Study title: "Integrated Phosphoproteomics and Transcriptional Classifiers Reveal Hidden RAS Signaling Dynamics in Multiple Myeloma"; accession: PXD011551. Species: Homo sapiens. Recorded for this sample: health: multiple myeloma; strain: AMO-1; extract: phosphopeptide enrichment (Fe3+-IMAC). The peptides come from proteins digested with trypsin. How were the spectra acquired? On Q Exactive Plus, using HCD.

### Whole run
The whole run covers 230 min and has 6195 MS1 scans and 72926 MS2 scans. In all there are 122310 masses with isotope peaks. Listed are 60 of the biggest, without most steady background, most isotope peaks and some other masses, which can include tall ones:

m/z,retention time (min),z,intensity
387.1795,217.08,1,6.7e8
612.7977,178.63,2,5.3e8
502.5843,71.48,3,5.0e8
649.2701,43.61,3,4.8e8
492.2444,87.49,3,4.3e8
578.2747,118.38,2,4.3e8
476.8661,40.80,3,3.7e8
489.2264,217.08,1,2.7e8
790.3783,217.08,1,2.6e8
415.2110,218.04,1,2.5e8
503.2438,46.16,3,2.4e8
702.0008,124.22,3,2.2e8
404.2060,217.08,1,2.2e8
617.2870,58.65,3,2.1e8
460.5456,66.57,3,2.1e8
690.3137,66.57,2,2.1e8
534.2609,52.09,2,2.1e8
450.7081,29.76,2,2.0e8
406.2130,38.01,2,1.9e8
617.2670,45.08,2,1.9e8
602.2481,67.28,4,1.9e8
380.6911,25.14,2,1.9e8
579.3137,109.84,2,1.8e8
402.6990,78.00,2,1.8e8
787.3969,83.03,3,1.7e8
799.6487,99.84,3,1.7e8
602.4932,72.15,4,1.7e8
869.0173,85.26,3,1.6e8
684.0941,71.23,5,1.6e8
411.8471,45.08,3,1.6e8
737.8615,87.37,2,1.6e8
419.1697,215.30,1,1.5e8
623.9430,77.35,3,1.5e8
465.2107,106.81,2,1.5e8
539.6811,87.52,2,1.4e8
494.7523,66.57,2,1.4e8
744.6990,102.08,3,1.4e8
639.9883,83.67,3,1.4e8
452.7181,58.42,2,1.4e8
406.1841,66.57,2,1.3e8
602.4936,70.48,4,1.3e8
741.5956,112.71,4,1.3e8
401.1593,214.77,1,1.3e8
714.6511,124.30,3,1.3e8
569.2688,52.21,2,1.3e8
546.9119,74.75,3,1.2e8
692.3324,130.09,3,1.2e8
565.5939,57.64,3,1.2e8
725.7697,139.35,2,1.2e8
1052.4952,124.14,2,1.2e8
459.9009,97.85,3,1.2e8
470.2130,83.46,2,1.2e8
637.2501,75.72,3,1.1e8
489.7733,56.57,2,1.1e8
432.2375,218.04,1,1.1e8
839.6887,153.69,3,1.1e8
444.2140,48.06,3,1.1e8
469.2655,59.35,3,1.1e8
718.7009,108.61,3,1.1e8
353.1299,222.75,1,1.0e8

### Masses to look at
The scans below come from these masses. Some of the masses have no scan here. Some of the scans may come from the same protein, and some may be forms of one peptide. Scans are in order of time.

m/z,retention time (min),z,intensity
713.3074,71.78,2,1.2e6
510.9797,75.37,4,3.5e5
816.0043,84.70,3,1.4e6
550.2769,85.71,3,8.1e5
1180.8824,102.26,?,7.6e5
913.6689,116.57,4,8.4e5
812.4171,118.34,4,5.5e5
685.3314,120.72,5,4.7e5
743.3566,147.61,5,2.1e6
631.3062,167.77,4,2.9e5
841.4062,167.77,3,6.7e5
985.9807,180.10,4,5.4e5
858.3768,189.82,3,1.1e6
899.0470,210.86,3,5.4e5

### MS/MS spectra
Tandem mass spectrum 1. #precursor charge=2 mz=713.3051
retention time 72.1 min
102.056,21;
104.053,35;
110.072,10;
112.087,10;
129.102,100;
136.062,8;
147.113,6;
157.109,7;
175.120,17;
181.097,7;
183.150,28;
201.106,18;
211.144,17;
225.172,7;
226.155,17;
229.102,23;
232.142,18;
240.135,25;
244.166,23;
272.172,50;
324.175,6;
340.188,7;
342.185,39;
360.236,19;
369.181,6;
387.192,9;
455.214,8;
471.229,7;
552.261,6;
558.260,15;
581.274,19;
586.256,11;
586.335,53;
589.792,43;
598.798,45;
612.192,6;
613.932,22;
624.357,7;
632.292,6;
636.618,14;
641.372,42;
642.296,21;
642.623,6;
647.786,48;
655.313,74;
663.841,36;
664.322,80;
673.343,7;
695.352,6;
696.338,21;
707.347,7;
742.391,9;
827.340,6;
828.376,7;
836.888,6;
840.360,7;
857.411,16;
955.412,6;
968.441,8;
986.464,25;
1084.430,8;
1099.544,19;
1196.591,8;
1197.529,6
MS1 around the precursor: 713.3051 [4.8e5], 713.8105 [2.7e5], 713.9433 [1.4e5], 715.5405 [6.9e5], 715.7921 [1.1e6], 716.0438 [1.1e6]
Leading candidate: MPIEDSS(ph)PEKGR - medium; or MPIEDS(ph)SPEKGR - very low
Too few site-determining ions to place the modification firmly.
Protein: Nuclear receptor corepressor 1 (NCOR1, O75376)
Annotation (top candidate): imm E 102.056, imm M 104.053, imm R-NH3 112.087, y1-H2O+ 157.109, y1+ 175.120, int(PI-CO) 183.150, a2+ 201.106, int(PI) 211.144, b2+ 229.102, y2+ 232.142, b3-H2O+ 324.175, int(PIE) 340.188, b3+ 342.185, y3+ 360.236, int(PIED) 455.214, b4+ 471.229, a5+ 558.260, b5+ 586.256, y5+ 586.335, y11-H3PO4++ 598.798, y11++ 647.786, prec-H3PO4++ 664.322, y7-H3PO4+ 742.391, y7+ 840.360, y8-H3PO4+ 857.411, y9-H3PO4+ 986.464, y9+ 1084.430, y10-H3PO4+ 1099.544, y11-H3PO4+ 1196.591, y10+ 1197.529

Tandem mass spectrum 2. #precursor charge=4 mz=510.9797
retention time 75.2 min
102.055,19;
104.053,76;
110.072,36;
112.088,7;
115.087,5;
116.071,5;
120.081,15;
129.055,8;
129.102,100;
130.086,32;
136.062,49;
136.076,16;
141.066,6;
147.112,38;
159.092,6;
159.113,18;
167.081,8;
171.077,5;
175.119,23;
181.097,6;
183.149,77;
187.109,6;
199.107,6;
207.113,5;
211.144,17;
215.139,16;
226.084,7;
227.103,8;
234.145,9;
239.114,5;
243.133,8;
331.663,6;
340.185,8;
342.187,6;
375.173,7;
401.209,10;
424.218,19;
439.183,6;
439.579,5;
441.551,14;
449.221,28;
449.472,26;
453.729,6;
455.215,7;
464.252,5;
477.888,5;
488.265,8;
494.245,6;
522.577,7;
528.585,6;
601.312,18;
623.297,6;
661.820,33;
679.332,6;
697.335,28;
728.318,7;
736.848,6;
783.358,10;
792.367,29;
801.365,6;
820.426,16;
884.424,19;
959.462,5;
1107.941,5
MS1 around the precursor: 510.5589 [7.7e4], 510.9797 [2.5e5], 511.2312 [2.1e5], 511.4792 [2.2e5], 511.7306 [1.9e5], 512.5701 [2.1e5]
Leading candidate: MPIEDSS(ph)PEKGREEAASK - medium; or MPIEDS(ph)SPEKGREEAASK - very low
Too few site-determining ions to place the modification firmly.
Protein: Nuclear receptor corepressor 1 (NCOR1, O75376)
Annotation (top candidate): imm E 102.055, imm M 104.053, imm R-NH3 112.088, y1-H2O+ 129.102, y1-NH3+ 130.086, y1+ 147.112, y2+ 234.145, int(PIE) 340.185, b3+ 342.187, y11+++ 401.209, y8++ 424.218, int(PIED) 455.215, y9++ 488.265, y11++ 601.312, y13-H3PO4++ 679.332, y13++ 728.318, y14-H3PO4++ 736.848, y15-H3PO4++ 801.365

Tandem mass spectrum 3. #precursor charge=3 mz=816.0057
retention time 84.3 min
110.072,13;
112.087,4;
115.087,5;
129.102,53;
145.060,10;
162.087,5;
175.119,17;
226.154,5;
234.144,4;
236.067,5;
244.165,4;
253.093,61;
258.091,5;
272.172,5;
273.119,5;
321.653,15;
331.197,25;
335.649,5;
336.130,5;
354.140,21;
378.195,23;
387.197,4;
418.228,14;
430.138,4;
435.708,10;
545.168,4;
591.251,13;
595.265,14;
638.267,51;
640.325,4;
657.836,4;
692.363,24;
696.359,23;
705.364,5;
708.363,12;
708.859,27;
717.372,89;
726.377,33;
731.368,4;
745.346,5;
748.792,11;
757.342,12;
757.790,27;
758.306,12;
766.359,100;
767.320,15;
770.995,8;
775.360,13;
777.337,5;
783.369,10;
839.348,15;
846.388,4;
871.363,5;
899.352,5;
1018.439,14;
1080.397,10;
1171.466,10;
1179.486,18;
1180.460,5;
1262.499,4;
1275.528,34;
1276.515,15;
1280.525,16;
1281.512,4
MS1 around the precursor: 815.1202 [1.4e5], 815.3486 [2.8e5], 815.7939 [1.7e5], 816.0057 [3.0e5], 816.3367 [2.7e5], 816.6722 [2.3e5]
Leading candidate: HEAPSS(ph)PISGQPC(cam)GDDQNASPSK - low; or HEAPS(ph)SPISGQPC(cam)GDDQNASPSK - very low
Too few site-determining ions to place the modification firmly.
Protein: Nuclear receptor corepressor 1 (NCOR1, O75376)
Annotation (top candidate): imm H 110.072, y1-H2O+ 129.102, y2+ 234.144, y3+ 331.197, y4+ 418.228, b6-H3PO4+ 591.251, y12++ 638.267, y7+ 731.368, y8+ 846.388, a8+ 871.363, b8+ 899.352, y10+ 1018.439, b11+ 1171.466, y12+ 1275.528

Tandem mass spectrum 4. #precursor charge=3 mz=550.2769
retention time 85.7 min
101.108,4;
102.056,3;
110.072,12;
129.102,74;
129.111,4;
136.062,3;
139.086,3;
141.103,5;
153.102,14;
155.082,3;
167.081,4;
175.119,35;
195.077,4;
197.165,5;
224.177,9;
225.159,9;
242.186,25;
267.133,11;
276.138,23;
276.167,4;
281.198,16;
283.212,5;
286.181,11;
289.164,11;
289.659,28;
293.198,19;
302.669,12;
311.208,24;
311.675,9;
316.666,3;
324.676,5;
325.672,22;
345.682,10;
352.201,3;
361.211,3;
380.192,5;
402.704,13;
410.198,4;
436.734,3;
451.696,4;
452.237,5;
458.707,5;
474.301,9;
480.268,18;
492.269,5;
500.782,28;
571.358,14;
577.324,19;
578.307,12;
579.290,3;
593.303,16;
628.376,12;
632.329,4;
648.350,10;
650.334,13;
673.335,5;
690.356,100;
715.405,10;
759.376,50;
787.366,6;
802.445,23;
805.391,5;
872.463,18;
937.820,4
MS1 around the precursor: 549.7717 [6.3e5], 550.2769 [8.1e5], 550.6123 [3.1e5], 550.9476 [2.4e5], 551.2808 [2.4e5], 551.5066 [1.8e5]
Leading candidate: S(ph)RHTSVVSSGPSVLR - low; or SRHTS(ph)VVSSGPSVLR - very low; or SRHT(ph)SVVSSGPSVLR - very low
Too few site-determining ions to place the modification firmly.
Protein: Nuclear receptor corepressor 1 (NCOR1, O75376)
Annotation (top candidate): imm H 110.072, y1+ 175.119, b5-H3PO4++ 276.138, y5++ 286.181, b6-H3PO4++ 325.672, b8-H2O++ 458.707, y4+ 474.301, y5+ 571.358, y6+ 628.376, b13-H3PO4++ 632.329, b6-H3PO4+ 650.334, y7+ 715.405, y8+ 802.445

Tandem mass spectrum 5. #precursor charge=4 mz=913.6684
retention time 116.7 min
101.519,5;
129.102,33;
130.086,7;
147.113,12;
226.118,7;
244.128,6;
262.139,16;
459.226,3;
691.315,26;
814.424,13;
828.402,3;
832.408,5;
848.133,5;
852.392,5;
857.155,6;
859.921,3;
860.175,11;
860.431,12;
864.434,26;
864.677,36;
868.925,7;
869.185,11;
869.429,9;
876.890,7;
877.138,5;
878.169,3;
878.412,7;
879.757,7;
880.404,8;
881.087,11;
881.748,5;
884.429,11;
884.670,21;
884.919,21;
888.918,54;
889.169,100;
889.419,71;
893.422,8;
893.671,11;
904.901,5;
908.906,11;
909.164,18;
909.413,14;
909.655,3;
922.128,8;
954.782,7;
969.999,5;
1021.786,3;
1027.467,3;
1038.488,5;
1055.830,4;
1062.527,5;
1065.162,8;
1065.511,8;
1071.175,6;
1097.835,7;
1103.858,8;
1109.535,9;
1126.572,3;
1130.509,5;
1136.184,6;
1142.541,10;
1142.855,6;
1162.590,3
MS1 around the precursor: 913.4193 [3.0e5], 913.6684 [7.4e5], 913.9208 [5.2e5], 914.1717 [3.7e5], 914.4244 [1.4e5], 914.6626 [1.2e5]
Leading candidate: TSNRYS(ph)PESQAQSVHHQRPGSRVS(ph)PENLVDK via the M+1 peak - low; or TSNRYS(ph)PESQAQSVHHQRPGS(ph)RVSPENLVDK via the M+1 peak - very low
Too few site-determining ions to place the modification firmly.
Protein: Nuclear receptor corepressor 1 (NCOR1, O75376), if the peptide is right
Annotation (top candidate): y1-H2O+ 129.102, y1-NH3+ 130.086, y1+ 147.113, y2-H2O+ 244.128, y2+ 262.139, b4+ 459.226, b6-H3PO4+ 691.315, y7+ 814.424, prec-H3PO4++++ 888.918, prec-H3PO4++++ iso1 889.169, prec-H3PO4++++ iso2 889.419, prec-H2O++++ 908.906, prec-NH3++++ 909.164, prec-NH3++++ iso1 909.413, y25+++ 954.782, b26+++ 1021.786, b18-H3PO4++ 1038.488, y20-H3PO4++ 1126.572, b29+++ 1130.509

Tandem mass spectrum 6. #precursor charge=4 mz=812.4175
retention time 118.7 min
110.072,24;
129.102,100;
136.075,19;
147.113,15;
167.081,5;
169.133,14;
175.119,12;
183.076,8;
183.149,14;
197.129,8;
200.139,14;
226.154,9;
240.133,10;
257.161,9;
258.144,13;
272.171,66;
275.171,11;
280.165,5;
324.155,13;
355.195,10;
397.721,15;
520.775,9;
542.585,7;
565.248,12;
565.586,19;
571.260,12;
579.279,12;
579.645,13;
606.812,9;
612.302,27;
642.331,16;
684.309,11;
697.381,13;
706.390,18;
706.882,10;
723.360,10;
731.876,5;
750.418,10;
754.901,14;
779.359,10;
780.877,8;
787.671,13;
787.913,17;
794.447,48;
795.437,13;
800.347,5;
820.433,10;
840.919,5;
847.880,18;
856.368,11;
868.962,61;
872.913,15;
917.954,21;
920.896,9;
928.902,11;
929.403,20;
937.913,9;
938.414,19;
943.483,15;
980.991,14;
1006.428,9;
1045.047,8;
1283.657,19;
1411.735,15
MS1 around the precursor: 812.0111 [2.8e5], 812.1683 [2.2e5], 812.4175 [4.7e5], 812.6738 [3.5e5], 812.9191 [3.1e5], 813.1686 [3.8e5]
Leading candidate: KKQQQLEEEAAKPPEPEKPVS(ph)PPPVEQK via the M+1 peak - fairly high
Protein: Nuclear receptor corepressor 1 (NCOR1, O75376)
Annotation: b2++ 129.102, y1+ 147.113, int(PV-CO) 169.133, int(PV) 197.129, int(AK) 200.139, int(KP) 226.154, b4++ 257.161, y2-NH3+ 258.144, y2+ 275.171, int(PPE) 324.155, int(PEK) 355.195, y7++ 397.721, y10++ 579.279, b10++ 606.812, y16+++ 612.302, b11++ 642.331, y6+ 697.381, b12++ 706.390, b13++ 754.901, prec-H3PO4++++ 787.671, y7+ 794.447, y15-H3PO4++ 820.433, y16-H3PO4++ 868.962, y16++ 917.954, b17++ 980.991, b18++ 1045.047, b11+ 1283.657, b12+ 1411.735

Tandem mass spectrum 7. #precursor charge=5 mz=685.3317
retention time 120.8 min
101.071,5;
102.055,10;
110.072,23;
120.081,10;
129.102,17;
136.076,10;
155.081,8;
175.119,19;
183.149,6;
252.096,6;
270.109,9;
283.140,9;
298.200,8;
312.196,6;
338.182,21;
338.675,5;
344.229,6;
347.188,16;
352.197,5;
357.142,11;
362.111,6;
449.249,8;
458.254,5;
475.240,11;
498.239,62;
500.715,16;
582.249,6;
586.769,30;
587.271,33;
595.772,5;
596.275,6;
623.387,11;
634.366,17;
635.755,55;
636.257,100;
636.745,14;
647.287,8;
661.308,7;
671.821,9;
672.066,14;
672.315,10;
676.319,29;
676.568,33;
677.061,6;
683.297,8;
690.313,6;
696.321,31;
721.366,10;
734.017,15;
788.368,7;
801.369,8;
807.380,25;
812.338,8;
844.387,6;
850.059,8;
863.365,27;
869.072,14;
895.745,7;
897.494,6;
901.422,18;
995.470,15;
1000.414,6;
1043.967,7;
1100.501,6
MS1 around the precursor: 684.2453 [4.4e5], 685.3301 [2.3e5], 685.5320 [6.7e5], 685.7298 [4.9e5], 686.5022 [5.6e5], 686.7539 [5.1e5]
Leading candidate: KSKS(ph)PIPGQGYLGTERPSSVSSVHSEGDYHR - fairly high
Protein: Nuclear receptor corepressor 1 (NCOR1, O75376)
Annotation: imm Q 101.071, imm E 102.055, imm H 110.072, imm Y 136.076, y1+ 175.119, int(PGQ) 283.140, b6-H3PO4++ 312.196, b3+ 344.229, y3+ 475.240, y8++ 500.715, b6-H3PO4+ 623.387, y5+ 647.287, y19+++ 696.321, b6+ 721.366, y20+++ 734.017, y21+++ 788.368, y22+++ 807.380, y23+++ 850.059, y7+ 863.365, y24+++ 869.072, y25+++ 901.422, y8+ 1000.414, y19++ 1043.967

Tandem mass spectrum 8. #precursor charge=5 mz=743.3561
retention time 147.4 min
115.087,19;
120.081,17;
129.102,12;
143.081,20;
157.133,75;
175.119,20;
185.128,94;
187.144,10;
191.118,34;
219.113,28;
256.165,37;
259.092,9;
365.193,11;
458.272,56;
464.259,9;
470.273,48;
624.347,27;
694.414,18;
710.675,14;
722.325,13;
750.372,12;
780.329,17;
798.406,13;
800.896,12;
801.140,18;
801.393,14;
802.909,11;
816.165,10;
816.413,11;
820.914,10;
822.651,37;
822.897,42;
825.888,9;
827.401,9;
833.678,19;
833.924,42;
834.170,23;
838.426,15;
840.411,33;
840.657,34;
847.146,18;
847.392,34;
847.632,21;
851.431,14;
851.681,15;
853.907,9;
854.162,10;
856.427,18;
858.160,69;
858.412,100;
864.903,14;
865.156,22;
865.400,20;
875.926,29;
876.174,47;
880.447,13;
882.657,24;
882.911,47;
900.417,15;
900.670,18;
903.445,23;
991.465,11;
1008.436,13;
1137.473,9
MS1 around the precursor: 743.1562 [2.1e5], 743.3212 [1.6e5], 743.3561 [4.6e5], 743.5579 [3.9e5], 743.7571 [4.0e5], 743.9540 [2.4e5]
Leading candidate: IAAASSDLYLRPGSEQPGRPGSHGYVRS(ph)PS(ph)PSVR via the M+1 peak - very low; or IAAASSDLYLRPGSEQPGRPGS(ph)HGYVRSPS(ph)PSVR via the M+1 peak - very low
Too few site-determining ions to place the modification firmly.
Protein: Nuclear receptor corepressor 1 (NCOR1, O75376), if the peptide is right
Annotation (top candidate): a2+ 157.133, y1+ 175.119, b2+ 185.128, b3+ 256.165, y4+ 458.272, y6-H3PO4+ 624.347, y6+ 722.325

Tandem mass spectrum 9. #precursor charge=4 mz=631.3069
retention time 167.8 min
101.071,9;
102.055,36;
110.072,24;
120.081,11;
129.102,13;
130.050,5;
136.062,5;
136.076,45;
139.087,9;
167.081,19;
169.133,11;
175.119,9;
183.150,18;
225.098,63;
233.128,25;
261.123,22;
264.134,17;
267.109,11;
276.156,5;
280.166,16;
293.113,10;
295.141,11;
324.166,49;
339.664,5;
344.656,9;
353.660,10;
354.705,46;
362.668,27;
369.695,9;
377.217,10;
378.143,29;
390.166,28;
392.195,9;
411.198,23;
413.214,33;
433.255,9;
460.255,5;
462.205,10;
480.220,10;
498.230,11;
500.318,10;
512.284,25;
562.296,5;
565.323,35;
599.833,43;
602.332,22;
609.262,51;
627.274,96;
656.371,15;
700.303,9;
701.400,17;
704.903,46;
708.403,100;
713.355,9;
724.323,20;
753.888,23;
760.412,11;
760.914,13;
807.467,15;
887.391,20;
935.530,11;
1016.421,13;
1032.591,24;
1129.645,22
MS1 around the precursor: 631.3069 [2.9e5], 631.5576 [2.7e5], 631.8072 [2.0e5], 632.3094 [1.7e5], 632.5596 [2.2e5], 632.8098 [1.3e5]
Leading candidate: SHVSSEPYEPIS(ph)PPQVPVVHEK - high
Protein: Nuclear receptor corepressor 1 (NCOR1, O75376)
Annotation: imm Q 101.071, imm E 102.055, imm H 110.072, y1-H2O+ 129.102, imm Y 136.076, b2+ 225.098, int(PY-CO) 233.128, int(PY) 261.123, int(HE) 267.109, y2+ 276.156, int(YE) 293.113, b3+ 324.166, b7-H2O++ 353.660, y6++ 354.705, b7++ 362.668, y10+++ 377.217, int(PIS(ph)) 378.143, int(EPY) 390.166, b4+ 411.198, y3+ 413.214, int(PVVH) 433.255, b5-H2O+ 480.220, b5+ 498.230, y4+ 512.284, int(PVVHE) 562.296, y10++ 565.323, y11-H3PO4++ 599.833, b6-H2O+ 609.262, b6+ 627.274, y12-H3PO4++ 656.371, int(PIS(ph)PPQ) 700.303, y13-H3PO4++ 704.903, y6+ 708.403, b7+ 724.323, y13++ 753.888, y7+ 807.467, b8+ 887.391, y8+ 935.530, b9+ 1016.421, y9+ 1032.591, y10+ 1129.645

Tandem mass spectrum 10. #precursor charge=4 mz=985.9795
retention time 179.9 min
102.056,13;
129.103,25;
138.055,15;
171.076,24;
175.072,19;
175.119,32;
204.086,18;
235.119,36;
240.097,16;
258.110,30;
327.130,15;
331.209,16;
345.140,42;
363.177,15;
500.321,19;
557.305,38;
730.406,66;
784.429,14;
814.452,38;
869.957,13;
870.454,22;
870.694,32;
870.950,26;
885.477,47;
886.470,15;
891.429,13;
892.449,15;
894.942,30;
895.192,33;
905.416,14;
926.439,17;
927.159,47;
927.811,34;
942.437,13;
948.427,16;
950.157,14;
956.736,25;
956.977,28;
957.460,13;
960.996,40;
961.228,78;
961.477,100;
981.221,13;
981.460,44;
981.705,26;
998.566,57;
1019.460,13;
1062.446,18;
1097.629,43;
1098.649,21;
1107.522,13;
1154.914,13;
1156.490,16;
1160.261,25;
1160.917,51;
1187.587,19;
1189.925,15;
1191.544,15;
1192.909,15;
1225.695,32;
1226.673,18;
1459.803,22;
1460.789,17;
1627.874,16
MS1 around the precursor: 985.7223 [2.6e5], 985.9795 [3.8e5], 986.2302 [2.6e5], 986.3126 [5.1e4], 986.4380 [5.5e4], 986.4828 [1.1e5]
Leading candidate: SSTS(ph)PC(cam)GTSKSPNREWEVLQPAPHQVITNLPEGVR via the M+2 peak - low; or SST(ph)SPC(cam)GTSKSPNREWEVLQPAPHQVITNLPEGVR via the M+2 peak - very low; or SSTSPC(cam)GTSKS(ph)PNREWEVLQPAPHQVITNLPEGVR via the M+2 peak - very low; or SSTSPC(cam)GTS(ph)KSPNREWEVLQPAPHQVITNLPEGVR via the M+2 peak - very low
Too few site-determining ions to place the modification firmly.
Protein: Nuclear receptor corepressor 1 (NCOR1, O75376), if the peptide is right
Annotation (top candidate): imm E 102.056, b2+ 175.072, y1+ 175.119, int(PH) 235.119, b3-H2O+ 258.110, y3+ 331.209, b4-H3PO4+ 345.140, int(PHQ) 363.177, y5+ 557.305, y13++ 730.406, y7+ 784.429, y15++ 814.452, y16-NH3++ 869.957, y16-NH3++ iso1 870.454, y16-NH3++ iso2 870.950, y8+ 885.477, b24+++ 905.416, y24+++ 927.159, prec-H3PO4++++ 960.996, prec-NH3++++ 981.221, y9+ 998.566, b11-H3PO4+ 1062.446, y10+ 1097.629, b20-H3PO4++ 1107.522, b20++ 1156.490, y11+ 1225.695, y13+ 1459.803, y15+ 1627.874

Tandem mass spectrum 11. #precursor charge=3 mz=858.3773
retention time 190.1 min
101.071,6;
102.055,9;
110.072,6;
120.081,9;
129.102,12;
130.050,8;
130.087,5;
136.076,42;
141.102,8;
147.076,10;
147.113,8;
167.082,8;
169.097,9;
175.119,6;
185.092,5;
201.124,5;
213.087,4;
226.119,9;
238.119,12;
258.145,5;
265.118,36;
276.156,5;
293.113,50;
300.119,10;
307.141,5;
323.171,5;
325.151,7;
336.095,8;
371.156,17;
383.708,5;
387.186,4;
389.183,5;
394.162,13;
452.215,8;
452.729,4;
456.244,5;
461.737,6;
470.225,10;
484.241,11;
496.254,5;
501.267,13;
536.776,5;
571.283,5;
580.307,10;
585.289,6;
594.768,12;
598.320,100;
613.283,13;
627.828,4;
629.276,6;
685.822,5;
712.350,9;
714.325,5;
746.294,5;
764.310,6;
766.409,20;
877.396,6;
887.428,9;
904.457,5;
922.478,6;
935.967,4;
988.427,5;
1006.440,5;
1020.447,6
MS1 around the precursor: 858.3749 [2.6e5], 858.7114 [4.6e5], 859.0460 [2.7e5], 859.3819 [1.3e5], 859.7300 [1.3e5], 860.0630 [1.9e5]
Leading candidate: YETPSDAIEVIS(ph)PASS(ph)PAPPQEK - medium; or YETPSDAIEVIS(ph)PAS(ph)SPAPPQEK - very low
Too few site-determining ions to place the modification firmly.
Protein: Nuclear receptor corepressor 1 (NCOR1, O75376)
Annotation (top candidate): imm Q 101.071, imm E 102.055, y1-H2O+ 129.102, y1-NH3+ 130.087, imm Y 136.076, int(PA-CO) 141.102, y1+ 147.113, int(PS-H2O) 167.082, int(PA) 169.097, int(PS) 185.092, int(PQ) 226.119, y2-H2O+ 258.145, a2+ 265.118, y2+ 276.156, b2+ 293.113, int(PSD) 300.119, int(PPQ) 323.171, int(S(ph)PA) 336.095, int(PSDA) 371.156, y7++ 383.708, y3-NH3+ 387.186, b3+ 394.162, int(PPQE) 452.215, y9-H3PO4++ 461.737, y4-NH3+ 484.241, y4+ 501.267, y5-H2O+ 580.307, y11++ 594.768, y5+ 598.320, int(PSDAIE) 613.283, y12-H3PO4++ 629.276, y13-H3PO4++ 685.822, b7-H2O+ 746.294, b7+ 764.310, y7+ 766.409, b8+ 877.396, b9-H2O+ 988.427, b9+ 1006.440, y9+ 1020.447

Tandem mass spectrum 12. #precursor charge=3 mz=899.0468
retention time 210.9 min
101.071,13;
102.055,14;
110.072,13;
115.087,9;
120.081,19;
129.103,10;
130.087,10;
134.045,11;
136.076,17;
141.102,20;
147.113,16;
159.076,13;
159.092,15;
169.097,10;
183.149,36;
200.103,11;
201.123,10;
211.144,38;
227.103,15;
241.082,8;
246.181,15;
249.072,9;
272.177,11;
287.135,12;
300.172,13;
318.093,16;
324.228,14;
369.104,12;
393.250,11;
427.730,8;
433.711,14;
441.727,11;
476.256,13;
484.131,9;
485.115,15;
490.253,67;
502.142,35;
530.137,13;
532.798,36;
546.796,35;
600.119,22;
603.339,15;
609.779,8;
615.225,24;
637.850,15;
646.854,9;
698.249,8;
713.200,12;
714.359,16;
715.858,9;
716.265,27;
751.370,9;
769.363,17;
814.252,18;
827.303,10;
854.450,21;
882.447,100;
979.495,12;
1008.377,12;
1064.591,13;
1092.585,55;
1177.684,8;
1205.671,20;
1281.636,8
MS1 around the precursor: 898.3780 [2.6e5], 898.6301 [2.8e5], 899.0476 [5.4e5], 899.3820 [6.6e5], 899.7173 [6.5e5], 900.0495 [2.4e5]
Leading candidate: IWEREPAPLLSAQYETLS(ph)DS(ph)DD - fairly high
Protein: Nuclear receptor corepressor 1 (NCOR1, O75376)
Annotation: imm Q 101.071, imm E 102.055, y1+ 134.045, imm Y 136.076, int(PA-CO) 141.102, int(SA) 159.076, imm W 159.092, int(PA) 169.097, int(PL-CO) 183.149, int(AQ) 200.103, int(LS) 201.123, int(PL) 211.144, int(EP) 227.103, y2+ 249.072, a2+ 272.177, int(SAQ) 287.135, b2+ 300.172, y3-H3PO4+ 318.093, int(PLL) 324.228, b7++ 441.727, b8++ 490.253, b9++ 546.796, y5-H3PO4+ 600.119, b10++ 603.339, b11-H2O++ 637.850, b11++ 646.854, y6-H3PO4+ 713.200, b5+ 714.359, y7-H3PO4+ 814.252, a7+ 854.450, b7+ 882.447, b8+ 979.495, a9+ 1064.591, b9+ 1092.585, b10+ 1205.671

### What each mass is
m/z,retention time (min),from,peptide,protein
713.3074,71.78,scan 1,MPIEDSS(ph)PEKGR (site uncertain),NCOR1
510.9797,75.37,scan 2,MPIEDSS(ph)PEKGREEAASK (site uncertain),NCOR1
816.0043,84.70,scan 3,HEAPSS(ph)PISGQPC(cam)GDDQNASPSK (site uncertain),NCOR1
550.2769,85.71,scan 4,S(ph)RHTSVVSSGPSVLR (site uncertain),NCOR1
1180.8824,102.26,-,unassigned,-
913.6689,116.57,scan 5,TSNRYS(ph)PESQAQSVHHQRPGSRVS(ph)PENLVDK via the M+1 peak (uncertain),"NCOR1, if the peptide is right"
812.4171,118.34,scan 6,KKQQQLEEEAAKPPEPEKPVS(ph)PPPVEQK via the M+1 peak,NCOR1
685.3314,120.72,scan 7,KSKS(ph)PIPGQGYLGTERPSSVSSVHSEGDYHR,NCOR1
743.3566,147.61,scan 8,IAAASSDLYLRPGSEQPGRPGSHGYVRS(ph)PS(ph)PSVR via the M+1 peak (only a guess),"NCOR1, if the peptide is right"
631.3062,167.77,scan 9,SHVSSEPYEPIS(ph)PPQVPVVHEK,NCOR1
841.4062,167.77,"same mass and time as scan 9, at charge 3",SHVSSEPYEPIS(ph)PPQVPVVHEK,NCOR1
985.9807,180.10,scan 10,SSTS(ph)PC(cam)GTSKSPNREWEVLQPAPHQVITNLPEGVR via the M+2 peak (only a guess),"NCOR1, if the peptide is right"
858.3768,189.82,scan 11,YETPSDAIEVIS(ph)PASS(ph)PAPPQEK (site uncertain),NCOR1
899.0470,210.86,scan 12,IWEREPAPLLSAQYETLS(ph)DS(ph)DD,NCOR1

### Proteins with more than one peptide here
- Scans 1, 2, 3, 4, 6, 7, 9, 11 and 12: 9 peptides of Nuclear receptor corepressor 1 (NCOR1, O75376). These scans cover residues 153-175, 204-231, 1190-1207, 1446-1460, 1966-1988, 2140-2161, 2334-2364 and 2419-2440 of its 2440 residues. Scans 5, 8 and 10 may belong here too.